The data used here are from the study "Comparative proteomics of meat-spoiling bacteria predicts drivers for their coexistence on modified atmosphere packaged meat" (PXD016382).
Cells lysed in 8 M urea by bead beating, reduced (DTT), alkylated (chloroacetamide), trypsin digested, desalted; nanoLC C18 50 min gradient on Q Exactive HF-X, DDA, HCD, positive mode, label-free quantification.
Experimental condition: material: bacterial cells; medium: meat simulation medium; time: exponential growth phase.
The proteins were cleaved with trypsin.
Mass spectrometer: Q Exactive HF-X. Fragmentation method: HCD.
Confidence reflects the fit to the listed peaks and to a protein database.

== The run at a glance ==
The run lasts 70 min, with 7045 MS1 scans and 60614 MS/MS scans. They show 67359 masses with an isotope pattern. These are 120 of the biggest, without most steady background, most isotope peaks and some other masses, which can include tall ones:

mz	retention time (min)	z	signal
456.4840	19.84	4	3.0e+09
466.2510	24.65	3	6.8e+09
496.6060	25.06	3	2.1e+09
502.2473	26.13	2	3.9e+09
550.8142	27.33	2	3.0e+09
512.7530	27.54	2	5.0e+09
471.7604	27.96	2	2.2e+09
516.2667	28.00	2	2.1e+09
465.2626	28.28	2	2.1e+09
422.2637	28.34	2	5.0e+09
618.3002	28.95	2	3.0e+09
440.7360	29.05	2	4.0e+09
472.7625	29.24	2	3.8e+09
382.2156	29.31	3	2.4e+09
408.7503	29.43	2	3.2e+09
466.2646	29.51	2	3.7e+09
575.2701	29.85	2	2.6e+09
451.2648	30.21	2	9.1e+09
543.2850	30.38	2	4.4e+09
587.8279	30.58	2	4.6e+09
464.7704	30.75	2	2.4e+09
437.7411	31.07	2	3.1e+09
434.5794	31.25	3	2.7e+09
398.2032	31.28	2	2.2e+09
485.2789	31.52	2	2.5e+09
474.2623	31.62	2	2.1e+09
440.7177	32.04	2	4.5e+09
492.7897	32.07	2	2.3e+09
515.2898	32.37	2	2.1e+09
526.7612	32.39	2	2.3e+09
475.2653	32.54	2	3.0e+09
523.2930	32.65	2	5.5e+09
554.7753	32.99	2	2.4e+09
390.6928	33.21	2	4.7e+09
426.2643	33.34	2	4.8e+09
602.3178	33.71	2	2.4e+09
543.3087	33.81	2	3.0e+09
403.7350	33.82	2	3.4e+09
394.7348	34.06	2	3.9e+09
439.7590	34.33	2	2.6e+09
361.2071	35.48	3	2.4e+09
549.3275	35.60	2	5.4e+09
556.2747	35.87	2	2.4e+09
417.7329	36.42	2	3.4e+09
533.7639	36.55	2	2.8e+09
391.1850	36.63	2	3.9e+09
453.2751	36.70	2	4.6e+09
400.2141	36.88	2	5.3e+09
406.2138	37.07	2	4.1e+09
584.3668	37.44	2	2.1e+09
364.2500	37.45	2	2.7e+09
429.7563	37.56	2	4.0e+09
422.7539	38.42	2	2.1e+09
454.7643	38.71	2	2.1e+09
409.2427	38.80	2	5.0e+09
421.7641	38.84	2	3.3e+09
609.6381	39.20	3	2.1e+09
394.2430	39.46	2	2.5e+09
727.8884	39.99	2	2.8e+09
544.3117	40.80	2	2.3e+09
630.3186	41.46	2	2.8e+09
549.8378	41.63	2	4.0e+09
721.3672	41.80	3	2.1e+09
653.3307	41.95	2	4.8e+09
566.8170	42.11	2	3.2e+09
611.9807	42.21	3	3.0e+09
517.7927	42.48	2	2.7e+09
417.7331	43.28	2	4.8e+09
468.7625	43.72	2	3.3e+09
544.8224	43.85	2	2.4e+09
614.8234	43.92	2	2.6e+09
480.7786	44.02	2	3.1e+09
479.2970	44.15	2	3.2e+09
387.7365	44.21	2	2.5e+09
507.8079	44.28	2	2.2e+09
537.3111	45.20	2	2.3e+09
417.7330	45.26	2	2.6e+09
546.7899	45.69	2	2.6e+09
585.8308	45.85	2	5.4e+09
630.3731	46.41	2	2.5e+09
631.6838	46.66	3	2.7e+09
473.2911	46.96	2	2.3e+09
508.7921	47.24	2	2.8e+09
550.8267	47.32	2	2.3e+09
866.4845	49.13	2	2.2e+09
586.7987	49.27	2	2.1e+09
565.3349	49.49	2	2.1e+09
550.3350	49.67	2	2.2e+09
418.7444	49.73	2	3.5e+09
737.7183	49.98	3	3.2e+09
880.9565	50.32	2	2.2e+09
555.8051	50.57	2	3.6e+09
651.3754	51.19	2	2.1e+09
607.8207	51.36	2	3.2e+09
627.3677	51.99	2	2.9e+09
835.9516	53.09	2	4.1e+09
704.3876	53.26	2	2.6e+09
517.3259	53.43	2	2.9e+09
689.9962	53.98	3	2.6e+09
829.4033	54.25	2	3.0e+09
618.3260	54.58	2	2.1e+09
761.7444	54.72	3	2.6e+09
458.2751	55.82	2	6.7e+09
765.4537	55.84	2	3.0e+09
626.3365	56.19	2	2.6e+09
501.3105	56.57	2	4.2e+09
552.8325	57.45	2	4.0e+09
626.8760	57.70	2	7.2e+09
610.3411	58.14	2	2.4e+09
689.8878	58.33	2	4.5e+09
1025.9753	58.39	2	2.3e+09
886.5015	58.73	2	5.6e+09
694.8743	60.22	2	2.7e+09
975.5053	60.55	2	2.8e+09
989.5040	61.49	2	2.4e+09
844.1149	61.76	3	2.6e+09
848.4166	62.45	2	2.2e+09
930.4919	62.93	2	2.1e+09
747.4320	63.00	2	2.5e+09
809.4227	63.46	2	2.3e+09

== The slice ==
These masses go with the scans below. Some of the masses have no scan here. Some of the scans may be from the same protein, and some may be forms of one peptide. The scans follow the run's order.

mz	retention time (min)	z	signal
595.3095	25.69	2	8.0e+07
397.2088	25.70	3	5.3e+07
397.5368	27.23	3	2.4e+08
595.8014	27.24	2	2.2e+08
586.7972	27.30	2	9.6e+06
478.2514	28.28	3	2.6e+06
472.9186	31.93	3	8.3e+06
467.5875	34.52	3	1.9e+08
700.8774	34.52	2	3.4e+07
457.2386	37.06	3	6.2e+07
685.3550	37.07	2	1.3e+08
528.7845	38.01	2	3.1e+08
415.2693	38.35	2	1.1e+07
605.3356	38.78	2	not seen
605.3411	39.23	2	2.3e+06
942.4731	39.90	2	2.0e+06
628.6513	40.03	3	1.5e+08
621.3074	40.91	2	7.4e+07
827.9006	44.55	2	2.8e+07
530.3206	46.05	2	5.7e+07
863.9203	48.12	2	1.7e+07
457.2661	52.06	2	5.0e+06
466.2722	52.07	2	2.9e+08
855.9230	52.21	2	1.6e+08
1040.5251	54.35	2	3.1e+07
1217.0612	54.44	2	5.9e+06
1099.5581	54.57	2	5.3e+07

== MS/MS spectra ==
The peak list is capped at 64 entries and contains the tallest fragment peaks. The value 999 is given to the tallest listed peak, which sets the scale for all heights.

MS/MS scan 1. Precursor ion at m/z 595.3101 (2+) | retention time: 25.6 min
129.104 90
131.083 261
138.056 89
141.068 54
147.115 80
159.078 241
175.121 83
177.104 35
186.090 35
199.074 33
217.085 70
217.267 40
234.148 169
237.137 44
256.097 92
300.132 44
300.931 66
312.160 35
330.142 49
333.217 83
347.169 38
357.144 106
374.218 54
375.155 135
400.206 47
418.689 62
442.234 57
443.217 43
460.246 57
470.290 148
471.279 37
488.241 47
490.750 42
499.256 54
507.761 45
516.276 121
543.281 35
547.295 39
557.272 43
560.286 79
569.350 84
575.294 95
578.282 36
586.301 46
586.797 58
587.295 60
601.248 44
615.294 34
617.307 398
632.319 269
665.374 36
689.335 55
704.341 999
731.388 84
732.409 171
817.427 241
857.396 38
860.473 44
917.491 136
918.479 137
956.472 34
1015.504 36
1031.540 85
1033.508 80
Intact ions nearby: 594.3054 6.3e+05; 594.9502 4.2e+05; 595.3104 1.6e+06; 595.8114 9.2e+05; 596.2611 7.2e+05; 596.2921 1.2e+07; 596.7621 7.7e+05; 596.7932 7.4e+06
Matched peaks: {"147.115": "y1", "234.148": "y2", "333.217": "y3", "569.350": "y5", "732.409": "y6", "860.473": "y7", "917.491": "y8", "1031.540": "y9", "516.276": "y9^2+", "159.078": "b2", "330.142": "b4", "857.396": "b8", "956.472": "b9", "129.104": "y1-H2O", "507.761": "y9-NH3^2+", "543.281": "y10-NH3^2+", "141.068": "b2-H2O", "256.097": "b3-NH3", "131.083": "a2", "586.301": "p-H2O^2+", "586.797": "p-NH3^2+", "300.132": "internal-NGQ", "400.206": "internal-YVH", "587.295": "p-NH3^2+ 13C"}
Leading candidate: SANGQYVHVSK
How sure: very high
Other possibilities: none close
Protein: dextransucrase (KIJ07_01180, A0ABS7V231)
Another precursor seems to contribute: KGEM(ox)INM(ox)ESVGNGQTR (3+, m/z 594.95): y1 175.121, b5 575.294, y6 632.319, b6 689.335, y7 731.388

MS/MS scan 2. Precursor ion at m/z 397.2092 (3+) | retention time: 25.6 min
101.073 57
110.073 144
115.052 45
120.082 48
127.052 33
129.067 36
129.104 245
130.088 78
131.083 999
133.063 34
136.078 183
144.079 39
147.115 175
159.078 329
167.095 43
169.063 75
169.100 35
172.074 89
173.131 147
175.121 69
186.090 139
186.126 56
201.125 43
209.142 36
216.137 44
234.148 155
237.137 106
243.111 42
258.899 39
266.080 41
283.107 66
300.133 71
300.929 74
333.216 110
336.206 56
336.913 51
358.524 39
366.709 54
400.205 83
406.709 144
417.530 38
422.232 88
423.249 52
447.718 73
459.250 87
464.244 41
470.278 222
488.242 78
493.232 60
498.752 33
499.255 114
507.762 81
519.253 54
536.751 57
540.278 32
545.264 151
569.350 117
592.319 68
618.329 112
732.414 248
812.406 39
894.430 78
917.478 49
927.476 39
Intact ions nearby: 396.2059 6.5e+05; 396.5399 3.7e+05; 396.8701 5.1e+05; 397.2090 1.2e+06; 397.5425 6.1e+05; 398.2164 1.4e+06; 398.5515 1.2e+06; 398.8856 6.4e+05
Same neutral mass as scan 1, at another charge and at about the same time. Shared peaks include that scan's b2, y1, y2, y3, y5 and y6.
Matched peaks: {"147.115": "y1", "234.148": "y2", "333.216": "y3", "470.278": "y4", "569.350": "y5", "732.414": "y6", "366.709": "y6^2+", "459.250": "y8^2+", "159.078": "b2", "129.104": "y1-H2O", "130.088": "y1-NH3", "216.137": "y2-H2O", "422.232": "y7-NH3^2+", "507.762": "y9-NH3^2+", "131.083": "a2", "144.079": "internal-NG-CO", "172.074": "internal-NG", "186.090": "internal-AN", "209.142": "internal-VH-CO", "237.137": "internal-VH", "243.111": "internal-ANG", "300.133": "internal-NGQ", "336.206": "internal-VHV", "400.205": "internal-YVH", "101.073": "imm(Q)", "110.073": "imm(H)", "136.078": "imm(Y)"}
Leading candidate: SANGQYVHVSK
How sure: very high
Other possibilities: none close
Protein: dextransucrase (KIJ07_01180, A0ABS7V231)

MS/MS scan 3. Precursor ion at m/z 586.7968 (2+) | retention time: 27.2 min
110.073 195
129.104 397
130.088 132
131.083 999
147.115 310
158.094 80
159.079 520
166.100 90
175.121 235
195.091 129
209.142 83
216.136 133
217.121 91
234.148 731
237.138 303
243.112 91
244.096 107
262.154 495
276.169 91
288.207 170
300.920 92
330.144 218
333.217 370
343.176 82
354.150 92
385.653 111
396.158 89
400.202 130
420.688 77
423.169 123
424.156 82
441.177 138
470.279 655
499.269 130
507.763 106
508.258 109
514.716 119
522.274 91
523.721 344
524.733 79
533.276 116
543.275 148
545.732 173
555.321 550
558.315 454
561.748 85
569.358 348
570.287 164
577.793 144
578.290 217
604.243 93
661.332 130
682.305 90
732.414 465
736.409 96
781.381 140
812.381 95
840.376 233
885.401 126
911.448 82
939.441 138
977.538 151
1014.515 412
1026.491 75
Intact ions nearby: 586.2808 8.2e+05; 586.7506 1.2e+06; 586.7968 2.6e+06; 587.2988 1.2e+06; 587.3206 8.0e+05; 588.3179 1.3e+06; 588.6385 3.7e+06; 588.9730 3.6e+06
Relative to scan 1, the neutral mass is about 17.03 Da lighter. Recurring here: scan 1's b2, b4, y1, y2, y3 and y6. Shifted by that mass, divided by the ion's charge: that scan's b8 to 840.376, b9 to 939.441, y9 to 1014.515, y9^2+ to 507.763.
Matched peaks: {"147.115": "y1", "234.148": "y2", "333.217": "y3", "470.279": "y4", "732.414": "y6", "1014.515": "y9", "507.763": "y9^2+", "543.275": "y10^2+", "159.079": "b2", "330.144": "b4", "441.177": "b5", "604.243": "b6", "840.376": "b8", "420.688": "b8^2+", "939.441": "b9", "129.104": "y1-H2O", "130.088": "y1-NH3", "216.136": "y2-H2O", "217.121": "y2-NH3", "276.169": "y5-H2O^2+", "423.169": "b5-H2O", "424.156": "b5-NH3", "131.083": "a2", "812.381": "a8", "911.448": "a9", "577.793": "p-H2O^2+", "209.142": "internal-VH-CO", "237.138": "internal-VH", "243.112": "internal-ANG", "400.202": "internal-YVH", "499.269": "internal-YVHV", "110.073": "imm(H)"}
Leading candidate: SANGQ(-nh3)YVHVSK
How sure: low
Other possibilities: SAN(-nh3)GQYVHVSK (very low)
Protein: dextransucrase (KIJ07_01180, A0ABS7V231), if the peptide is right

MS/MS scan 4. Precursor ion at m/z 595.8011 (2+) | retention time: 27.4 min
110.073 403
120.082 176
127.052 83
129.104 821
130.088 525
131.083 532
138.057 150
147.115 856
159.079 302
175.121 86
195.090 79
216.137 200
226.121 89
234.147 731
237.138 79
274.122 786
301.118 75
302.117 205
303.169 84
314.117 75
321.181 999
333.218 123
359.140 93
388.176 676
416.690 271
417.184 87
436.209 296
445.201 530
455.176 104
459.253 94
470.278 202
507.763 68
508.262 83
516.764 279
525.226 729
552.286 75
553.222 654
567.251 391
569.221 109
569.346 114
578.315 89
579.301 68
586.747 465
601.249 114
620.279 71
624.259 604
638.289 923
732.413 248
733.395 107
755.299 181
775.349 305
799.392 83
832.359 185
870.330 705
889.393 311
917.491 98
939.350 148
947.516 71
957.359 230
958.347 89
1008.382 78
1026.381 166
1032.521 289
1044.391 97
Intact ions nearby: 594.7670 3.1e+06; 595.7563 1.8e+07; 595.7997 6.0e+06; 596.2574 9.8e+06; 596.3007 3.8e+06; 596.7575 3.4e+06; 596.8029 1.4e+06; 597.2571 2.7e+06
Against scan 2, this peptide measures about 0.98 Da heavier. Shared peaks include that scan's b2, y1, y2, y3, y4, y5, y6 and y8^2+.
Matched peaks: {"147.115": "y1", "234.147": "y2", "333.218": "y3", "470.278": "y4", "569.346": "y5", "732.413": "y6", "917.491": "y8", "459.253": "y8^2+", "1032.521": "y9", "516.764": "y9^2+", "552.286": "y10^2+", "159.079": "b2", "129.104": "y1-H2O", "130.088": "y1-NH3", "216.137": "y2-H2O", "507.763": "y9-H2O^2+", "131.083": "a2", "301.118": "internal-N(deam)GQ", "110.073": "imm(H)", "508.262": "y9-H2O^2+ 13C"}
Leading candidate: SAN(deam)GQYVHVSK
How sure: very high
Other possibilities: none close
Protein: dextransucrase (KIJ07_01180, A0ABS7V231)

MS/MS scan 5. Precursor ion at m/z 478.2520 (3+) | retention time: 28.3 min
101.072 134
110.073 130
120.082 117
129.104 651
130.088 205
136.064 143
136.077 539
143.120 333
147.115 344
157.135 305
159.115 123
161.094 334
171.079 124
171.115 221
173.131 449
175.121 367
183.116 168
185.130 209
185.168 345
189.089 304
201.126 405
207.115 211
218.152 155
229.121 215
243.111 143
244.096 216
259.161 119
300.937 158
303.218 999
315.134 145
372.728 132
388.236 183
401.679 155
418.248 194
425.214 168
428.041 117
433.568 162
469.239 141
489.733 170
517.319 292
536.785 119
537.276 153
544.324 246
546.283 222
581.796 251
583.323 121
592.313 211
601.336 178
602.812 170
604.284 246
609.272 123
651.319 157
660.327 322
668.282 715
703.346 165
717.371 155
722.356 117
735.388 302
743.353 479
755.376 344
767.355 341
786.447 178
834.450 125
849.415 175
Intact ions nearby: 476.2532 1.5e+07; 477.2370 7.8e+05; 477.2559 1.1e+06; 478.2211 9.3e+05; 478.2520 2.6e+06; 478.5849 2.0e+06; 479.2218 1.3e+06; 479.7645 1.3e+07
Matched peaks: {"175.121": "y1", "303.218": "y2", "418.248": "y3", "517.319": "y4", "259.161": "y4^2+", "735.388": "y5", "834.450": "y6", "602.812": "y9^2+", "660.327": "y10^2+", "229.121": "b2", "717.371": "y5-H2O", "536.785": "y8-H2O^2+", "537.276": "y8-NH3^2+", "651.319": "y10-H2O^2+", "201.126": "a2", "101.072": "imm(Q)"}
Leading candidate: LDNQQVW(diox)VDKR
How sure: high
Other possibilities: none close
Protein: dextransucrase (KIJ07_01180, A0ABS7V231)

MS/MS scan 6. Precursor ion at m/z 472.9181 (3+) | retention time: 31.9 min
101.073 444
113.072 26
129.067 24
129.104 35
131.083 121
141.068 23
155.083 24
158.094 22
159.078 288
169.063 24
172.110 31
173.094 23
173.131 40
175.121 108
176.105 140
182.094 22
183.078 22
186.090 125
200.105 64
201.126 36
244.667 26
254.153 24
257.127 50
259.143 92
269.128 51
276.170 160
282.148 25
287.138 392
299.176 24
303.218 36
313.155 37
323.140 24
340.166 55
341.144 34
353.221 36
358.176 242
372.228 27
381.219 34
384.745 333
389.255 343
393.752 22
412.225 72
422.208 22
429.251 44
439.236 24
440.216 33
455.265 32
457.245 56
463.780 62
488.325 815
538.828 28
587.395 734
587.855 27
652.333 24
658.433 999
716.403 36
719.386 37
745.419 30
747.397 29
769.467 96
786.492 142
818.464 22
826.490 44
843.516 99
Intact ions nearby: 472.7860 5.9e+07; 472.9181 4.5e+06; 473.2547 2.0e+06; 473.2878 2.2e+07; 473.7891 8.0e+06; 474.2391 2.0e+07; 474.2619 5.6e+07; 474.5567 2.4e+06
Matched peaks: {"175.121": "y1", "303.218": "y2", "719.386": "y5", "818.464": "y6", "652.333": "y10^2+", "158.094": "y1-NH3", "201.126": "a2", "101.073": "imm(Q)"}
Leading candidate: LDNQQVW(ox)VDKR
How sure: very low
Other possibilities: none close
Protein: dextransucrase (KIJ07_01180, A0ABS7V231), if the peptide is right

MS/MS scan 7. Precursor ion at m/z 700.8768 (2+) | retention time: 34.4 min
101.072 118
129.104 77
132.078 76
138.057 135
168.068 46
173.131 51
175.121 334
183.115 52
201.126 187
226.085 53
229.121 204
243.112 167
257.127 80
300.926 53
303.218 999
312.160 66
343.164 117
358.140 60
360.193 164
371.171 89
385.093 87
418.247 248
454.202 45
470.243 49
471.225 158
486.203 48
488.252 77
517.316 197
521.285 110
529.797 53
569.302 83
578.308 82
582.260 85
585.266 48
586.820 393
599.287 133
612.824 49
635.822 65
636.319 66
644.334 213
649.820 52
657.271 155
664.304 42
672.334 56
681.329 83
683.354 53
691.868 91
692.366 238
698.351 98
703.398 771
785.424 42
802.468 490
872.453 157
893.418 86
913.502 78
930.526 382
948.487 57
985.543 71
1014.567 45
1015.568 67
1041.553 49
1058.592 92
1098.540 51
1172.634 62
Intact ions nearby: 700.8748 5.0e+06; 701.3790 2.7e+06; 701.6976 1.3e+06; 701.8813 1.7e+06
Compared with scan 5, this peptide measures about 32.00 Da lighter. Recurring here: that scan's b2, y1, y2, y3 and y4. Shifted by that mass, divided by the ion's charge: that scan's y5 to 703.398, y6 to 802.468, y9^2+ to 586.820, y10^2+ to 644.334.
Matched peaks: {"175.121": "y1", "303.218": "y2", "418.247": "y3", "517.316": "y4", "703.398": "y5", "802.468": "y6", "930.526": "y7", "1058.592": "y8", "529.797": "y8^2+", "1172.634": "y9", "586.820": "y9^2+", "644.334": "y10^2+", "229.121": "b2", "343.164": "b3", "471.225": "b4", "599.287": "b5", "698.351": "b6", "1098.540": "b9", "913.502": "y7-NH3", "1041.553": "y8-NH3", "521.285": "y8-NH3^2+", "578.308": "y9-NH3^2+", "635.822": "y10-NH3^2+", "454.202": "b4-NH3", "582.260": "b5-NH3", "681.329": "b6-NH3", "201.126": "a2", "691.868": "p-H2O^2+", "692.366": "p-NH3^2+", "243.112": "internal-NQ", "257.127": "internal-QQ", "358.140": "internal-DNQ", "371.171": "internal-NQQ", "470.243": "internal-NQQV", "486.203": "internal-DNQQ", "101.072": "imm(Q)", "636.319": "y10-NH3^2+ 13C"}
Leading candidate: LDNQQVWVDKR
How sure: very high
Other possibilities: none close
Protein: dextransucrase (KIJ07_01180, A0ABS7V231)

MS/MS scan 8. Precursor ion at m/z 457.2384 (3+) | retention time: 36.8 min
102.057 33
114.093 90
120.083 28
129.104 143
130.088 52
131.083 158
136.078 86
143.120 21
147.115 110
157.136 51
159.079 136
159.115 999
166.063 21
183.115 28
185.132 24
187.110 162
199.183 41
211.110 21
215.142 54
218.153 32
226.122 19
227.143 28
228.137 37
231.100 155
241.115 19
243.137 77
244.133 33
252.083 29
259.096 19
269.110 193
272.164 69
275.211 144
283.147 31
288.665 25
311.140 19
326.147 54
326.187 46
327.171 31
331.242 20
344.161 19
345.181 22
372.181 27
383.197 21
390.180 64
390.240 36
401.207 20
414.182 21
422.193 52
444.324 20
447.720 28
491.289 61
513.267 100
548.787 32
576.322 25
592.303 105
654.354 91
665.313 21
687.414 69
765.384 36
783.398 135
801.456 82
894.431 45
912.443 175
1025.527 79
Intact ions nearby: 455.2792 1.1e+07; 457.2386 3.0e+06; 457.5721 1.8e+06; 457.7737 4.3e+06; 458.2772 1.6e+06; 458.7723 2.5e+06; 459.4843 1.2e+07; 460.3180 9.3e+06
Matched peaks: {"147.115": "y1", "275.211": "y2", "390.240": "y3", "491.289": "y4", "654.354": "y5", "783.398": "y6", "912.443": "y7", "1025.527": "y8", "513.267": "y8^2+", "548.787": "y9^2+", "592.303": "y10^2+", "187.110": "b2", "345.181": "b4", "129.104": "y1-H2O", "130.088": "y1-NH3", "765.384": "y6-H2O", "383.197": "y6-H2O^2+", "894.431": "y7-H2O", "447.720": "y7-H2O^2+", "327.171": "b4-H2O", "159.115": "a2", "131.083": "internal-SA-CO", "157.136": "internal-AL-CO", "159.079": "internal-SA", "185.132": "internal-AL", "215.142": "internal-LE-CO", "231.100": "internal-EE-CO", "243.137": "internal-LE", "244.133": "internal-DK", "259.096": "internal-EE", "272.164": "internal-SAL", "372.181": "internal-LEE", "401.207": "internal-SALE", "102.057": "imm(E)", "136.078": "imm(Y)"}
Leading candidate: SVSALEEYTDKK
How sure: very high
Other possibilities: none close
Protein: dextransucrase (KIJ07_01180, A0ABS7V231)

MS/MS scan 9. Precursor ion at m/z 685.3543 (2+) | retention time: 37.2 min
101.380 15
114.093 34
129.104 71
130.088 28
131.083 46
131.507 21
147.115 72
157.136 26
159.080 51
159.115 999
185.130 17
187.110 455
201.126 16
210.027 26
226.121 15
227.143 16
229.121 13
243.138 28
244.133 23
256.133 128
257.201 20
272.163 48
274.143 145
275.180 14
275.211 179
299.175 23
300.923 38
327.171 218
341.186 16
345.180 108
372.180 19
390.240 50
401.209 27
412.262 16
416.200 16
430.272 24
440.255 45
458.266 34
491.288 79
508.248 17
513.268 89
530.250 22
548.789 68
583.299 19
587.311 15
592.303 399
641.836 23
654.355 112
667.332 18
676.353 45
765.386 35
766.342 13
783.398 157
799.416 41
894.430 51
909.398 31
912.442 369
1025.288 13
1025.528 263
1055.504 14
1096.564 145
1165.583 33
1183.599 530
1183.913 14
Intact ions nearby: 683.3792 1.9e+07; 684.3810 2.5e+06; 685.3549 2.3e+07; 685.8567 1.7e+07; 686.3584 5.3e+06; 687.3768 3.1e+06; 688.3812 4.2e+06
The same neutral mass as scan 8, in a different charge state and at about the same time. The peaks in common include scan 8's y4, y5, y6, y7, y8, y8^2+, y9^2+ and y10^2+.
Matched peaks: {"147.115": "y1", "275.211": "y2", "390.240": "y3", "491.288": "y4", "654.355": "y5", "783.398": "y6", "912.442": "y7", "1025.528": "y8", "513.268": "y8^2+", "1096.564": "y9", "548.789": "y9^2+", "1183.599": "y10", "592.303": "y10^2+", "641.836": "y11^2+", "187.110": "b2", "274.143": "b3", "345.180": "b4", "458.266": "b5", "587.311": "b6", "129.104": "y1-H2O", "130.088": "y1-NH3", "257.201": "y2-H2O", "765.386": "y6-H2O", "894.430": "y7-H2O", "1165.583": "y10-H2O", "583.299": "y10-H2O^2+", "256.133": "b3-H2O", "327.171": "b4-H2O", "440.255": "b5-H2O", "159.115": "a2", "430.272": "a5", "676.353": "p-H2O^2+", "157.136": "internal-AL-CO", "185.130": "internal-AL", "243.138": "internal-LE", "244.133": "internal-DK", "272.163": "internal-SAL", "372.180": "internal-LEE", "401.209": "internal-SALE", "508.248": "internal-YTDK"}
Leading candidate: SVSALEEYTDKK
How sure: very high
Other possibilities: none close
Protein: dextransucrase (KIJ07_01180, A0ABS7V231)

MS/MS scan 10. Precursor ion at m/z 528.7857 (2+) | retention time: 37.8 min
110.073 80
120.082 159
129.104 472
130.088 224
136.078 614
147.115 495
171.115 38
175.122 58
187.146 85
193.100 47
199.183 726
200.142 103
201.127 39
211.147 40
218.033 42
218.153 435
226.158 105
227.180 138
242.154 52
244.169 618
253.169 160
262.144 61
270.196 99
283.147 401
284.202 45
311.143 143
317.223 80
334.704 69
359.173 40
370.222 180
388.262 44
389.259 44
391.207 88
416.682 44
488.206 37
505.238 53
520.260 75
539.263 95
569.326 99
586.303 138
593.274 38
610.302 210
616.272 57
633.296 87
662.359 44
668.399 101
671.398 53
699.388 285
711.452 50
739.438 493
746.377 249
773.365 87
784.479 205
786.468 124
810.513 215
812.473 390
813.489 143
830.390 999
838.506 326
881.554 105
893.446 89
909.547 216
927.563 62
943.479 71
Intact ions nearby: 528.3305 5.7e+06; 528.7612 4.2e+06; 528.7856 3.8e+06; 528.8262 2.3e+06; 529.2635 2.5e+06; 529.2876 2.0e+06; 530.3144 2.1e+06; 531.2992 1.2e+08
Matched peaks: {"175.122": "y1", "539.263": "y4", "610.302": "y5", "773.365": "y6", "830.390": "y7", "943.479": "y8", "227.180": "b2", "284.202": "b3", "593.274": "y5-NH3", "199.183": "a2", "136.078": "imm(Y)"}
Leading candidate: LIGYASNYR
How sure: very high
Other possibilities: none close
Protein: dextransucrase (KIJ07_01180, A0ABS7V231)

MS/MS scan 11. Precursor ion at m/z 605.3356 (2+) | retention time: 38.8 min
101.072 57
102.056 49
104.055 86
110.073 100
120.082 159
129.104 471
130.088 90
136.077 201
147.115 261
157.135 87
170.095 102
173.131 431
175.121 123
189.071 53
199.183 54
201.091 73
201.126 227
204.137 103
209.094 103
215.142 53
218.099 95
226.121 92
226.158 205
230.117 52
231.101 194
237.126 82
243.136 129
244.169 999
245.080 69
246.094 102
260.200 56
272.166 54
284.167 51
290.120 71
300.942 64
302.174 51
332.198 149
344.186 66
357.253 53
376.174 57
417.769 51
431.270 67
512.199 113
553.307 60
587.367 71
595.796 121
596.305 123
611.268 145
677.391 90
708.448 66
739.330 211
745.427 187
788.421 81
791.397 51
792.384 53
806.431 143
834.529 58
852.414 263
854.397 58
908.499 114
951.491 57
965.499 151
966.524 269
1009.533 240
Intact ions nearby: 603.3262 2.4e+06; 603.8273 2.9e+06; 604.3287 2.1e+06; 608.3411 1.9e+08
Matched peaks: {"147.115": "y1", "244.169": "y2", "357.253": "y3", "834.529": "y7", "417.769": "y7^2+", "246.094": "b2", "512.199": "b4", "611.268": "b5", "739.330": "b6", "852.414": "b7", "965.499": "b8", "129.104": "y1-H2O", "130.088": "y1-NH3", "226.158": "y2-H2O", "218.099": "a2", "101.072": "imm(Q)", "102.056": "imm(E)", "104.055": "imm(M)", "110.073": "imm(H)"}
Leading candidate: NMEHVQIIPK with an M+1 precursor
How sure: high
Other possibilities: TVTYSATITPR (very low)
Protein: Pyruvate kinase (pyk, A0A9Q3SY73)
Another precursor seems to contribute: QEYDELVGAGK (2+, m/z 604.80): y2 204.137, y4 332.198, y5 431.270, y8 788.421, y9 951.491

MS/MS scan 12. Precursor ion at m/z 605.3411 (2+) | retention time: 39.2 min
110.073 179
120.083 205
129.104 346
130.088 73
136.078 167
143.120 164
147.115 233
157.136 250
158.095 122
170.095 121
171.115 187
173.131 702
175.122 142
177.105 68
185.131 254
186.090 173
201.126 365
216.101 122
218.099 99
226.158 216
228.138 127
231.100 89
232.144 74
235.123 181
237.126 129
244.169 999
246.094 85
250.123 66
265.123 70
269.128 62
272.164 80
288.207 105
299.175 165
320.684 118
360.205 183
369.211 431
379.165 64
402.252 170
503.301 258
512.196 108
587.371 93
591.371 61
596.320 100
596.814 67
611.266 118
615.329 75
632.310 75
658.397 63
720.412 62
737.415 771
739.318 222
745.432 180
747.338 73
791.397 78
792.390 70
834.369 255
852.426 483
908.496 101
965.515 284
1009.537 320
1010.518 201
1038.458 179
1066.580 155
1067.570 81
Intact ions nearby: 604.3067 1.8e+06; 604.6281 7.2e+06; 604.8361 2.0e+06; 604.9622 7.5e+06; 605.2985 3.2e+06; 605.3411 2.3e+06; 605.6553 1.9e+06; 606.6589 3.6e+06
Matched peaks: {"175.122": "y1", "658.397": "y6", "745.432": "y7", "908.496": "y8", "1009.537": "y9", "201.126": "b2", "158.095": "y1-NH3", "173.131": "a2", "136.078": "imm(Y)"}
Leading candidate: TVTYSATITPR
How sure: moderate
Other possibilities: NMEHVQIIPK with an M+1 precursor (very low)
Protein: dextransucrase (KIJ07_01180, A0ABS7V231), if the peptide is right

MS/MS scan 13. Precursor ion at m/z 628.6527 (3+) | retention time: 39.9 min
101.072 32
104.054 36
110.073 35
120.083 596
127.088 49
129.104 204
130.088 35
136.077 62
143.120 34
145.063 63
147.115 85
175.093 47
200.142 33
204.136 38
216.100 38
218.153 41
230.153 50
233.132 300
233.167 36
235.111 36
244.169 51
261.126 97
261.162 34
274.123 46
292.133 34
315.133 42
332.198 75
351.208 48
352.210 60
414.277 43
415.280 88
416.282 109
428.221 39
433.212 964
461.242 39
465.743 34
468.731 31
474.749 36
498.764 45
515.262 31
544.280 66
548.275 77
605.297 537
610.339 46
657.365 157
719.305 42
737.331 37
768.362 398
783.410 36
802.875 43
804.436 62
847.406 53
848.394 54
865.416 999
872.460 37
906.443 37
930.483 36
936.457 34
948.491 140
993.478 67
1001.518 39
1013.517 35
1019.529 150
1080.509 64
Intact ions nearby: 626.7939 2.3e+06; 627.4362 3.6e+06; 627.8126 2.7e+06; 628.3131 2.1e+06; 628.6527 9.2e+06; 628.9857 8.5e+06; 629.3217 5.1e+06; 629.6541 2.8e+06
Matched peaks: {"147.115": "y1", "218.153": "y2", "332.198": "y3", "461.242": "y4", "548.275": "y5", "605.297": "y6", "768.362": "y7", "865.416": "y8", "433.212": "y8^2+", "936.457": "y9", "468.731": "y9^2+", "993.478": "y10", "1080.509": "y11", "230.153": "b2", "544.280": "b5", "657.365": "b6", "804.436": "b7", "948.491": "b9", "474.749": "b9^2+", "1019.529": "b10", "129.104": "y1-H2O", "130.088": "y1-NH3", "200.142": "y2-H2O", "847.406": "y8-H2O", "848.394": "y8-NH3", "930.483": "b9-H2O", "465.743": "b9-H2O^2+", "1001.518": "b10-H2O", "145.063": "internal-SG", "216.100": "internal-SGA", "233.132": "internal-PY-CO", "233.167": "internal-LF-CO", "235.111": "internal-FS", "261.126": "internal-PY", "261.162": "internal-LF", "274.123": "internal-FSG-H2O", "292.133": "internal-FSG", "315.133": "internal-QDA", "428.221": "internal-QDAL", "101.072": "imm(Q)", "120.083": "imm(F)", "136.077": "imm(Y)"}
Leading candidate: TKQDALFSGAPYGSENAK
How sure: very high
Other possibilities: none close
Protein: dextransucrase (KIJ07_01180, A0ABS7V231)

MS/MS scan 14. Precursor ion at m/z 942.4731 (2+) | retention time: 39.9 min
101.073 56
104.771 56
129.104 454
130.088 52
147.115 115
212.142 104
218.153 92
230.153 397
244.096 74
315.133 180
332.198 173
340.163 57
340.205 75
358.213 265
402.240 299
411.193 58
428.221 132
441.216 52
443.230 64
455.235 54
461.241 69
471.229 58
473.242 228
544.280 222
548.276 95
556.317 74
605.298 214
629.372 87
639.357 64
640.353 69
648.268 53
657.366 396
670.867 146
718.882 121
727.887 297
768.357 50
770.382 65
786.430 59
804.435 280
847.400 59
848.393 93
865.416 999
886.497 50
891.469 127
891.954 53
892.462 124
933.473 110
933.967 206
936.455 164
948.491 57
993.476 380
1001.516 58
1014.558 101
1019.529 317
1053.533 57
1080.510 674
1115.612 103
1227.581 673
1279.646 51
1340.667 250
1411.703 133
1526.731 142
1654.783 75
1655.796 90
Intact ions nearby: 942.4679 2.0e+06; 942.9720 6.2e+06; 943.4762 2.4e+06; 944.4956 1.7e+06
The same neutral mass as scan 13, at another charge and at about the same time. The peaks in common include that scan's y4, y5, y6, y7, y8, y9, y10 and y11.
Matched peaks: {"147.115": "y1", "218.153": "y2", "332.198": "y3", "461.241": "y4", "548.276": "y5", "605.298": "y6", "768.357": "y7", "865.416": "y8", "936.455": "y9", "993.476": "y10", "1080.510": "y11", "1227.581": "y12", "1340.667": "y13", "1411.703": "y14", "1526.731": "y15", "1654.783": "y16", "891.954": "y17^2+", "230.153": "b2", "358.213": "b3", "473.242": "b4", "544.280": "b5", "657.366": "b6", "804.435": "b7", "891.469": "b8", "948.491": "b9", "1019.529": "b10", "1279.646": "b12", "129.104": "y1-H2O", "130.088": "y1-NH3", "443.230": "y4-H2O", "847.400": "y8-H2O", "848.393": "y8-NH3", "212.142": "b2-H2O", "340.205": "b3-H2O", "455.235": "b4-H2O", "639.357": "b6-H2O", "786.430": "b7-H2O", "1001.516": "b10-H2O", "629.372": "a6", "933.473": "p-H2O^2+", "933.967": "p-NH3^2+", "244.096": "internal-QD", "315.133": "internal-QDA", "428.221": "internal-QDAL", "648.268": "internal-PYGSEN", "101.073": "imm(Q)", "1655.796": "y16 13C"}
Leading candidate: TKQDALFSGAPYGSENAK
How sure: very high
Other possibilities: none close
Protein: dextransucrase (KIJ07_01180, A0ABS7V231)

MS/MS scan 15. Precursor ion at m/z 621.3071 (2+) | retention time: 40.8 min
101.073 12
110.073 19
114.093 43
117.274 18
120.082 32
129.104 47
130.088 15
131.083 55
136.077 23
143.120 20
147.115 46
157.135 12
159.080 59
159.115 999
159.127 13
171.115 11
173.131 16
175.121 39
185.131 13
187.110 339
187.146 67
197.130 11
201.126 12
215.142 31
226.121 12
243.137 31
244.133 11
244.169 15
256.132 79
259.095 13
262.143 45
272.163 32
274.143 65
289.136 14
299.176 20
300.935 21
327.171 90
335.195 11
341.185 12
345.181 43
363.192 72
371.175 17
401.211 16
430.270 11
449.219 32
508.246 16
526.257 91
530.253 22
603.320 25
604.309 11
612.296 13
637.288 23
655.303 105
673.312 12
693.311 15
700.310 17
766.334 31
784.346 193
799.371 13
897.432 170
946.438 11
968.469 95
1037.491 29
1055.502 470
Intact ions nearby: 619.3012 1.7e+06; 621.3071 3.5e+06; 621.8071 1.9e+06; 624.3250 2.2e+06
Compared with scan 8, this peptide measures about 128.09 Da lighter. Recurring here: scan 8's b2, b4 and y1. Shifted by that mass: scan 8's y3 to 262.143 (y2 here), y4 to 363.192 (y3 here), y5 to 526.257 (y4 here), y6 to 655.303 (y5 here), y7 to 784.346 (y6 here).
Matched peaks: {"147.115": "y1", "262.143": "y2", "363.192": "y3", "526.257": "y4", "655.303": "y5", "784.346": "y6", "897.432": "y7", "449.219": "y7^2+", "968.469": "y8", "1055.502": "y9", "187.110": "b2", "274.143": "b3", "345.181": "b4", "129.104": "y1-H2O", "130.088": "y1-NH3", "244.133": "y2-H2O", "508.246": "y4-H2O", "637.288": "y5-H2O", "766.334": "y6-H2O", "1037.491": "y9-H2O", "256.132": "b3-H2O", "327.171": "b4-H2O", "159.115": "a2", "612.296": "p-H2O^2+", "131.083": "internal-SA-CO", "157.135": "internal-AL-CO", "159.080": "internal-SA", "185.131": "internal-AL", "215.142": "internal-LE-CO", "243.137": "internal-LE", "259.095": "internal-EE", "272.163": "internal-SAL", "401.211": "internal-SALE", "136.077": "imm(Y)"}
Leading candidate: SVSALEEYTDK
How sure: very high
Other possibilities: none close
Protein: dextransucrase (KIJ07_01180, A0ABS7V231)

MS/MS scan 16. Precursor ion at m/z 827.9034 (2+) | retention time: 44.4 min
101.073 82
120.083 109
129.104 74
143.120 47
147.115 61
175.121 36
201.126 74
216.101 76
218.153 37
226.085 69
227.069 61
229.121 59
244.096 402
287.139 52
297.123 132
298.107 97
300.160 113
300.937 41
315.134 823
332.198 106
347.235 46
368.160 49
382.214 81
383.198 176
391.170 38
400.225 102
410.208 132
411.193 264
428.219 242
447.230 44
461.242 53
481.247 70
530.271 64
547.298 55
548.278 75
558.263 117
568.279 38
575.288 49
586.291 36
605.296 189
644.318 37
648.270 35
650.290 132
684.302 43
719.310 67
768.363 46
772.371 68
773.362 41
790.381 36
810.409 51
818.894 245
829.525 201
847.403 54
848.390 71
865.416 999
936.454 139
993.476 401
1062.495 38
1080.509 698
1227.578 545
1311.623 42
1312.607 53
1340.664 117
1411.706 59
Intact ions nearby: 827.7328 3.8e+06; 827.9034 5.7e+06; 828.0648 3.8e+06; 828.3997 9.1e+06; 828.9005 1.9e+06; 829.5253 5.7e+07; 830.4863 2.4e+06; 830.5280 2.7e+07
Relative to scan 14, the neutral mass is about 229.14 Da lighter. Recurring here: scan 14's y7, y8, y9, y10, y11, y12, y13 and y14. Moved by the same mass: that scan's b4 to 244.096 (b2 here), b5 to 315.134 (b3 here), b6 to 428.219 (b4 here), b7 to 575.288 (b5 here), b10 to 790.381 (b8 here).
Matched peaks: {"147.115": "y1", "218.153": "y2", "332.198": "y3", "461.242": "y4", "548.278": "y5", "605.296": "y6", "768.363": "y7", "865.416": "y8", "936.454": "y9", "993.476": "y10", "1080.509": "y11", "1227.578": "y12", "1340.664": "y13", "1411.706": "y14", "244.096": "b2", "315.134": "b3", "428.219": "b4", "575.288": "b5", "790.381": "b8", "129.104": "y1-H2O", "201.126": "y2-NH3", "847.403": "y8-H2O", "848.390": "y8-NH3", "1062.495": "y11-H2O", "226.085": "b2-H2O", "227.069": "b2-NH3", "297.123": "b3-H2O", "298.107": "b3-NH3", "410.208": "b4-H2O", "411.193": "b4-NH3", "558.263": "b5-NH3", "644.318": "b6-H2O", "772.371": "b8-H2O", "773.362": "b8-NH3", "101.073": "a1", "216.101": "a2", "287.139": "a3", "400.225": "a4", "547.298": "a5", "818.894": "p-H2O^2+", "300.160": "internal-DAL", "447.230": "internal-DALF", "648.270": "internal-PYGSEN", "120.083": "imm(F)"}
Leading candidate: QDALFSGAPYGSENAK
How sure: very high
Other possibilities: none close
Protein: dextransucrase (KIJ07_01180, A0ABS7V231)

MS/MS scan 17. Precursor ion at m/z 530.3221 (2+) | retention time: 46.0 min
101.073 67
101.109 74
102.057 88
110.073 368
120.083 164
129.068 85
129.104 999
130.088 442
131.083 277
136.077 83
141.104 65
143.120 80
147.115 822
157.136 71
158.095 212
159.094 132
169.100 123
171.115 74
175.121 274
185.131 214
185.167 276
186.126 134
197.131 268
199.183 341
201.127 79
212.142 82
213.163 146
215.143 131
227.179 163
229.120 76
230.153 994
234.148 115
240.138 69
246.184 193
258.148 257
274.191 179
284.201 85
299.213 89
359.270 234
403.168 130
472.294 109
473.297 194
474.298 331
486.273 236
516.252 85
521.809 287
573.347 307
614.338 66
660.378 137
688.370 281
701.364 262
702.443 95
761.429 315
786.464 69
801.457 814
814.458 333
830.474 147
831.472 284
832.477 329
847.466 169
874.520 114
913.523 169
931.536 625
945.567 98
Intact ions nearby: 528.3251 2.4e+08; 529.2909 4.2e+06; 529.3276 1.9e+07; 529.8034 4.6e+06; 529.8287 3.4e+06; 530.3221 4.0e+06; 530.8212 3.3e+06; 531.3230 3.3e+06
Matched peaks: {"147.115": "y1", "246.184": "y2", "359.270": "y3", "474.298": "y4", "660.378": "y5", "761.429": "y6", "874.520": "y7", "931.536": "y8", "186.126": "b2", "299.213": "b3", "701.364": "b6", "814.458": "b7", "913.523": "b8", "129.104": "y1-H2O", "130.088": "y1-NH3", "169.100": "b2-NH3", "101.109": "a1", "786.464": "a7", "521.809": "p-NH3^2+", "403.168": "internal-TWD", "516.252": "internal-ITWD", "159.094": "imm(W)"}
Leading candidate: KGITWDLVK
How sure: very high
Other possibilities: none close
Protein: dextransucrase (KIJ07_01180, A0ABS7V231)

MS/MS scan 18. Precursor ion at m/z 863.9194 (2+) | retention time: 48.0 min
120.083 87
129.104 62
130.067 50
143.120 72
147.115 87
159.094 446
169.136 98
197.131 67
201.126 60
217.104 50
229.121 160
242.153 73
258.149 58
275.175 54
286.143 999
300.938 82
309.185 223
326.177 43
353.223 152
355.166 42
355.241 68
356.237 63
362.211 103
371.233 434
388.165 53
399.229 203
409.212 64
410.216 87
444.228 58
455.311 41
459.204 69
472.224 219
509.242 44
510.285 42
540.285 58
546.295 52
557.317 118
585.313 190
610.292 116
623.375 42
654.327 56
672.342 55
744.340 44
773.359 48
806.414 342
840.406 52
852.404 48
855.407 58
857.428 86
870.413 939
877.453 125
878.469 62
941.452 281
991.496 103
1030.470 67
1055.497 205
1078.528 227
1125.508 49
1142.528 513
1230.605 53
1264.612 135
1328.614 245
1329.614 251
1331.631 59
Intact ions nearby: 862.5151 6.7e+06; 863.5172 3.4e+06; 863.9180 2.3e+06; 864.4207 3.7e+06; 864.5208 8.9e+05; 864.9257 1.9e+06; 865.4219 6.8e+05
Matched peaks: {"147.115": "y1", "275.175": "y3", "362.211": "y4", "509.242": "y5", "610.292": "y6", "773.359": "y7", "870.413": "y8", "941.452": "y9", "1055.497": "y10", "1142.528": "y11", "1328.614": "y12", "229.121": "b2", "286.143": "b3", "399.229": "b4", "585.313": "b5", "672.342": "b6", "857.428": "b8", "129.104": "y1-H2O", "546.295": "y6-CH4SO", "806.414": "y8-CH4SO", "852.404": "y8-H2O", "877.453": "y9-CH4SO", "991.496": "y10-CH4SO", "1078.528": "y11-CH4SO", "1125.508": "y11-NH3", "1264.612": "y12-CH4SO", "654.327": "b6-H2O", "840.406": "b8-NH3", "201.126": "a2", "258.149": "a3", "371.233": "a4", "557.317": "a5", "855.407": "p-NH3^2+", "388.165": "internal-WSN", "444.228": "internal-GLWS", "459.204": "internal-WSNA", "472.224": "internal-DGLW", "159.094": "imm(W)", "1329.614": "y12 13C"}
Leading candidate: IDGLWSNAPYTM(ox)SGAK
How sure: very high
Other possibilities: none close
Protein: dextransucrase (KIJ07_01180, A0ABS7V231)

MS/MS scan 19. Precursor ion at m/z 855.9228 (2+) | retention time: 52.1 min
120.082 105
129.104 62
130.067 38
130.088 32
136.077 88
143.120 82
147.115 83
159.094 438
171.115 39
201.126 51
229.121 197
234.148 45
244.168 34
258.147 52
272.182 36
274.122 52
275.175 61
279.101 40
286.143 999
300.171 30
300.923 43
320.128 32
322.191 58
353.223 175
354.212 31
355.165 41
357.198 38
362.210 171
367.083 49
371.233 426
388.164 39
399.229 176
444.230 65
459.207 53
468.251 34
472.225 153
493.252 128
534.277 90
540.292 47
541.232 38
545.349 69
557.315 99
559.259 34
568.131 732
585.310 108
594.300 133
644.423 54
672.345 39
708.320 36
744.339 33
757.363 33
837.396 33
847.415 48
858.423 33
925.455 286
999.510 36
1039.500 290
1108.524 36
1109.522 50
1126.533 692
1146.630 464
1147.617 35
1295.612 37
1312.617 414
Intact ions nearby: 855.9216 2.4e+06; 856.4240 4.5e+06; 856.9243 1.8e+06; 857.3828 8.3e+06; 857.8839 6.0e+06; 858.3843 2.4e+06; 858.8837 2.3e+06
Relative to scan 18, the neutral mass is about 15.99 Da lighter. Shared peaks include scan 18's b2, b3, b4, b5, b6, y1, y3 and y4. Shifted by that mass: scan 18's y5 to 493.252, y6 to 594.300, y7 to 757.363, y9 to 925.455, y10 to 1039.500.
Matched peaks: {"147.115": "y1", "275.175": "y3", "362.210": "y4", "493.252": "y5", "594.300": "y6", "757.363": "y7", "925.455": "y9", "1039.500": "y10", "1126.533": "y11", "1312.617": "y12", "229.121": "b2", "286.143": "b3", "399.229": "b4", "585.310": "b5", "672.345": "b6", "129.104": "y1-H2O", "130.088": "y1-NH3", "837.396": "y8-NH3", "1108.524": "y11-H2O", "201.126": "a2", "258.147": "a3", "371.233": "a4", "557.315": "a5", "847.415": "p-NH3^2+", "143.120": "internal-GL-CO", "171.115": "internal-GL", "274.122": "internal-WS", "357.198": "internal-GLW", "388.164": "internal-WSN", "444.230": "internal-GLWS", "459.207": "internal-WSNA", "472.225": "internal-DGLW", "136.077": "imm(Y)", "159.094": "imm(W)"}
Leading candidate: IDGLWSNAPYTMSGAK
How sure: very high
Other possibilities: none close
Protein: dextransucrase (KIJ07_01180, A0ABS7V231)

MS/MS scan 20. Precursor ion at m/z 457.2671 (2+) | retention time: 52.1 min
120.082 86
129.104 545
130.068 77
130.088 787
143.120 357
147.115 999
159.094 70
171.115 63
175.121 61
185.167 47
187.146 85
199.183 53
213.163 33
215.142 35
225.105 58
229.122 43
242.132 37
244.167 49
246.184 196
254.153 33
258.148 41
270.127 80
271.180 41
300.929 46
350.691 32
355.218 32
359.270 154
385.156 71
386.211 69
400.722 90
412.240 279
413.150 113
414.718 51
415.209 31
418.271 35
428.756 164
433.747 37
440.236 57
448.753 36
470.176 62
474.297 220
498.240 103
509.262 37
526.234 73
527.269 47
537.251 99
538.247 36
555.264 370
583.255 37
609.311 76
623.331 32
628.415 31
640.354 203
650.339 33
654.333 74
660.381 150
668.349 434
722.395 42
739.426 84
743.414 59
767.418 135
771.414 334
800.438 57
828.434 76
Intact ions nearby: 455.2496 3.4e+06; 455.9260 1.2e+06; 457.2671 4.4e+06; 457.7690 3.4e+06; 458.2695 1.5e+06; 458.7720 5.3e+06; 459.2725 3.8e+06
Compared with scan 17, this peptide measures about 146.11 Da lighter. Shared peaks include scan 17's y1, y2, y3, y4 and y5. Shifted by that mass: scan 17's b6 to 555.264 (b5 here), b7 to 668.349 (b6 here), b8 to 767.418 (b7 here).
Matched peaks: {"147.115": "y1", "246.184": "y2", "359.270": "y3", "474.297": "y4", "660.381": "y5", "743.414": "y6", "428.756": "y7^2+", "171.115": "b2", "254.153": "b3", "440.236": "b4", "555.264": "b5", "668.349": "b6", "767.418": "b7", "129.104": "y1-H2O", "130.088": "y1-NH3", "537.251": "b5-H2O", "650.339": "b6-H2O", "143.120": "a2", "412.240": "a4", "527.269": "a5", "640.354": "a6", "739.426": "a7", "448.753": "p-NH3^2+", "185.167": "internal-LV-CO", "213.163": "internal-LV", "229.122": "internal-DL", "242.132": "internal-T(-h2o)W-CO", "270.127": "internal-T(-h2o)W", "385.156": "internal-T(-h2o)WD", "498.240": "internal-IT(-h2o)WD", "159.094": "imm(W)"}
Leading candidate: GIT(-h2o)WDLVK
How sure: high
Other possibilities: none close
Protein: dextransucrase (KIJ07_01180, A0ABS7V231)

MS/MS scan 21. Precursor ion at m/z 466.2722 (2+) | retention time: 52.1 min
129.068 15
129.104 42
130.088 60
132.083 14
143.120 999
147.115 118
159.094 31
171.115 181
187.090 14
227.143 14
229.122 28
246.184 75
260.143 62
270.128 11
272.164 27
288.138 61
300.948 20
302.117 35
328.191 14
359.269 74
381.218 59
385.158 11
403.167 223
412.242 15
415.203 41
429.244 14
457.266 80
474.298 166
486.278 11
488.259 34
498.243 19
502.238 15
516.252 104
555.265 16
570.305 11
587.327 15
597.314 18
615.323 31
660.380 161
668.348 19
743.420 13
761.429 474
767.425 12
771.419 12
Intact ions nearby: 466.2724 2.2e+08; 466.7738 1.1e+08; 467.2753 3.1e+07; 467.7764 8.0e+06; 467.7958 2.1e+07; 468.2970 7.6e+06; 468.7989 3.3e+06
Against scan 20, the neutral mass is about 18.01 Da heavier. Recurring here: that scan's b2, y1, y2, y3, y4 and y5. Moved by the same mass: scan 20's b3 to 272.164, y6 to 761.429.
Matched peaks: {"147.115": "y1", "246.184": "y2", "359.269": "y3", "474.298": "y4", "660.380": "y5", "761.429": "y6", "381.218": "y6^2+", "171.115": "b2", "272.164": "b3", "129.104": "y1-H2O", "130.088": "y1-NH3", "743.420": "y6-H2O", "429.244": "y7-NH3^2+", "555.265": "b5-H2O", "668.348": "b6-H2O", "767.425": "b7-H2O", "143.120": "a2", "457.266": "p-H2O^2+", "229.122": "internal-DL", "260.143": "internal-TW-CO", "270.128": "internal-TW-H2O", "288.138": "internal-TW", "302.117": "internal-WD", "328.191": "internal-DLV", "385.158": "internal-TWD-H2O", "403.167": "internal-TWD", "415.203": "internal-WDL", "516.252": "internal-ITWD", "159.094": "imm(W)"}
Leading candidate: GITWDLVK
How sure: very high
Other possibilities: none close
Protein: dextransucrase (KIJ07_01180, A0ABS7V231)

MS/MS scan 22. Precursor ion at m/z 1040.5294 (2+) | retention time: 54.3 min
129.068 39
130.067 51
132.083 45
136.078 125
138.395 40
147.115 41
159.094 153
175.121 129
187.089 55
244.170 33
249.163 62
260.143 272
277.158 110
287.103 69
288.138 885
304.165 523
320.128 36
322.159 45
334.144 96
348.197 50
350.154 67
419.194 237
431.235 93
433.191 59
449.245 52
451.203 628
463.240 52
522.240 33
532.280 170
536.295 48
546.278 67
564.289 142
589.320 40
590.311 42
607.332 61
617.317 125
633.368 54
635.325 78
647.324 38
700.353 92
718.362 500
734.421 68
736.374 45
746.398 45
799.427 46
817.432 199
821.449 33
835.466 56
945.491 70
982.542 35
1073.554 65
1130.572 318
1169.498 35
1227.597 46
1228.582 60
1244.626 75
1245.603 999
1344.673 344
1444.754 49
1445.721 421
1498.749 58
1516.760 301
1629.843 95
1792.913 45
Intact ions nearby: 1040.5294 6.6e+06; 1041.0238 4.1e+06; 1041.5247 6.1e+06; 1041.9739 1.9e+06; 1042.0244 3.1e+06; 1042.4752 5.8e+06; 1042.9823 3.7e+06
Matched peaks: {"175.121": "y1", "304.165": "y2", "419.194": "y3", "532.280": "y4", "718.362": "y5", "817.432": "y6", "945.491": "y7", "1073.554": "y8", "1130.572": "y9", "1245.603": "y10", "1344.673": "y11", "1445.721": "y12", "1516.760": "y13", "1629.843": "y14", "1792.913": "y15", "288.138": "b2", "451.203": "b3", "564.289": "b4", "635.325": "b5", "736.374": "b6", "700.353": "y5-H2O", "799.427": "y6-H2O", "1227.597": "y10-H2O", "1228.582": "y10-NH3", "1498.749": "y13-H2O", "433.191": "b3-H2O", "546.278": "b4-H2O", "617.317": "b5-H2O", "260.143": "a2", "536.295": "a4", "607.332": "a5", "249.163": "internal-YL-CO", "277.158": "internal-YL", "322.159": "internal-WY-CO", "348.197": "internal-YLA", "350.154": "internal-WY", "449.245": "internal-YLAT", "463.240": "internal-WYL", "136.078": "imm(Y)", "159.094": "imm(W)"}
Leading candidate: TWYLATVS(fo)GQQVWIDER
How sure: high
Other possibilities: none close
Protein: dextransucrase (KIJ07_01180, A0ABS7V231)

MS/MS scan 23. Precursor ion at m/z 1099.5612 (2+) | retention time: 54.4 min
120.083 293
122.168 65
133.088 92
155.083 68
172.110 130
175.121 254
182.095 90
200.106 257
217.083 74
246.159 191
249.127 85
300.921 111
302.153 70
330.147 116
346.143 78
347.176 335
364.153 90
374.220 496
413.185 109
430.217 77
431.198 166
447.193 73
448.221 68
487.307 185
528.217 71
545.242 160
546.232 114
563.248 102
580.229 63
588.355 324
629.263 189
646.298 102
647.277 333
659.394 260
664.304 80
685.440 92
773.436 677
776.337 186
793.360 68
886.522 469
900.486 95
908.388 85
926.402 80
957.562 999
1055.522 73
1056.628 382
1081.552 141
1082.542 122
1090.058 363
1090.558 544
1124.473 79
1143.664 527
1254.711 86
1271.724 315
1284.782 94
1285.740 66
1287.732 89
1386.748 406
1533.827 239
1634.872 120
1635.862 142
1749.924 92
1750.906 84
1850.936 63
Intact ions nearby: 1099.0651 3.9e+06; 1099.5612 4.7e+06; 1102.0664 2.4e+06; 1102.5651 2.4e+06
Matched peaks: {"175.121": "y1", "246.159": "y2", "374.220": "y3", "487.307": "y4", "588.355": "y5", "659.394": "y6", "773.436": "y7", "886.522": "y8", "957.562": "y9", "1056.628": "y10", "1143.664": "y11", "1271.724": "y12", "1386.748": "y13", "1533.827": "y14", "1634.872": "y15", "1850.936": "y17", "200.106": "b2", "347.176": "b3", "448.221": "b4", "563.248": "b5", "664.304": "b6", "926.402": "b8", "182.095": "b2-H2O", "330.147": "b3-NH3", "430.217": "b4-H2O", "431.198": "b4-NH3", "545.242": "b5-H2O", "546.232": "b5-NH3", "646.298": "b6-H2O", "647.277": "b6-NH3", "793.360": "b7-H2O", "908.388": "b8-H2O", "1124.473": "b10-NH3", "172.110": "a2", "1090.058": "p-H2O^2+", "1090.558": "p-NH3^2+", "217.083": "internal-TD", "249.127": "internal-FT", "346.143": "internal-FTD-H2O", "364.153": "internal-FTD", "120.083": "imm(F)", "1635.862": "y15 13C"}
Leading candidate: QAFTDTFDQSVALNATIQAR with an M+1 precursor
How sure: very high
Other possibilities: none close
Protein: dextransucrase (KIJ07_01180, A0ABS7V231)

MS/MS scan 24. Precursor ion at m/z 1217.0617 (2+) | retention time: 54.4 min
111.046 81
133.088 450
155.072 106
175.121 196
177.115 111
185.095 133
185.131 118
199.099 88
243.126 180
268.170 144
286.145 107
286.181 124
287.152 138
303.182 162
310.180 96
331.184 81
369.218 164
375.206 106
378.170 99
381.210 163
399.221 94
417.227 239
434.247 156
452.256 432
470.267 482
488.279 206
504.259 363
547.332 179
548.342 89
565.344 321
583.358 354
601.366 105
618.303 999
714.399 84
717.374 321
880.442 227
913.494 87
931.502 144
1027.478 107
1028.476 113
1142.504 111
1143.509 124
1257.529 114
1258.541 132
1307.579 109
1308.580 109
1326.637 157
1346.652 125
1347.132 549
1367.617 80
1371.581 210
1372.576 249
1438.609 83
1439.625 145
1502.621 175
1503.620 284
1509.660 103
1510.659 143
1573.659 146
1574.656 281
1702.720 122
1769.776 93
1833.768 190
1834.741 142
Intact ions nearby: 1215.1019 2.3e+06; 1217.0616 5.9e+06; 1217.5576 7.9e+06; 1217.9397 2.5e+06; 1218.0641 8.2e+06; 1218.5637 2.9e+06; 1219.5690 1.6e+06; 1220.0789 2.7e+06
Matched peaks: {"175.121": "y1", "303.182": "y2", "417.227": "y3", "504.259": "y4", "618.303": "y5", "717.374": "y6", "880.442": "y7", "1027.478": "y8", "1142.504": "y9", "1257.529": "y10", "1371.581": "y11", "1502.621": "y12", "1573.659": "y13", "185.131": "b2", "286.181": "b3", "488.279": "b5", "601.366": "b6", "931.502": "b9", "1307.579": "y11-CH4SO", "1509.660": "y13-CH4SO", "268.170": "b3-H2O", "369.218": "b4-H2O", "470.267": "b5-H2O", "583.358": "b6-H2O", "714.399": "b7-H2O", "913.494": "b9-H2O", "1028.476": "y8 13C", "1143.509": "y9 13C", "1258.541": "y10 13C", "1308.580": "y11-CH4SO 13C", "1372.576": "y11 13C", "1503.620": "y12 13C", "1510.659": "y13-CH4SO 13C"}
Leading candidate: ALTTTIMQAMNDDM(ox)YVNSNQR
How sure: very high
Other possibilities: none close
Protein: dextransucrase (KIJ07_01180, A0ABS7V231)

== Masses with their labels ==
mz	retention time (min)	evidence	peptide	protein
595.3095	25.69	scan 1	SANGQYVHVSK	dextransucrase (A0ABS7V231)
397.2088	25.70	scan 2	SANGQYVHVSK	dextransucrase (A0ABS7V231)
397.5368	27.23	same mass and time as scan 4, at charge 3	SAN(deam)GQYVHVSK	dextransucrase (A0ABS7V231)
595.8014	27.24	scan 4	SAN(deam)GQYVHVSK	dextransucrase (A0ABS7V231)
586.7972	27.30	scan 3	SANGQ(-nh3)YVHVSK (uncertain)	dextransucrase (A0ABS7V231), if the peptide is right
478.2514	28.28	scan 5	LDNQQVW(diox)VDKR	dextransucrase (A0ABS7V231)
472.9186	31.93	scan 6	LDNQQVW(ox)VDKR (only a guess)	dextransucrase (A0ABS7V231), if the peptide is right
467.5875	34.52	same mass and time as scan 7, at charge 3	LDNQQVWVDKR	dextransucrase (A0ABS7V231)
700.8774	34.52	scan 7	LDNQQVWVDKR	dextransucrase (A0ABS7V231)
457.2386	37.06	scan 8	SVSALEEYTDKK	dextransucrase (A0ABS7V231)
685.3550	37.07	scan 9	SVSALEEYTDKK	dextransucrase (A0ABS7V231)
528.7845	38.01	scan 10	LIGYASNYR	dextransucrase (A0ABS7V231)
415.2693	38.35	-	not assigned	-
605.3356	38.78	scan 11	NMEHVQIIPK with an M+1 precursor	pyk
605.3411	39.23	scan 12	TVTYSATITPR (uncertain)	dextransucrase (A0ABS7V231), if the peptide is right
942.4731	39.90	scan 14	TKQDALFSGAPYGSENAK	dextransucrase (A0ABS7V231)
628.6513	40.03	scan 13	TKQDALFSGAPYGSENAK	dextransucrase (A0ABS7V231)
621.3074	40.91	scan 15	SVSALEEYTDK	dextransucrase (A0ABS7V231)
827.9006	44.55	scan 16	QDALFSGAPYGSENAK	dextransucrase (A0ABS7V231)
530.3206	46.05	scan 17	KGITWDLVK	dextransucrase (A0ABS7V231)
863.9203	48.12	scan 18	IDGLWSNAPYTM(ox)SGAK	dextransucrase (A0ABS7V231)
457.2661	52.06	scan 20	GIT(-h2o)WDLVK	dextransucrase (A0ABS7V231)
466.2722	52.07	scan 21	GITWDLVK	dextransucrase (A0ABS7V231)
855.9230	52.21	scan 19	IDGLWSNAPYTMSGAK	dextransucrase (A0ABS7V231)
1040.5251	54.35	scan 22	TWYLATVS(fo)GQQVWIDER	dextransucrase (A0ABS7V231)
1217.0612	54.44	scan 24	ALTTTIMQAMNDDM(ox)YVNSNQR	dextransucrase (A0ABS7V231)
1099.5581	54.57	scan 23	QAFTDTFDQSVALNATIQAR with an M+1 precursor	dextransucrase (A0ABS7V231)

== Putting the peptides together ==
- Scans 1, 2, 4, 5, 7, 8, 9, 10, 13, 14, 15, 16, 17, 18, 19, 20, 21, 22, 23 and 24: 13 peptides of dextransucrase (KIJ07_01180, A0ABS7V231). These scans cover residues 1630-1666, 1673-1683, 1708-1727, 1771-1787, 1807-1833 and 1836-1866 of its 1870 residues. Scans 3, 6 and 12 may belong here too.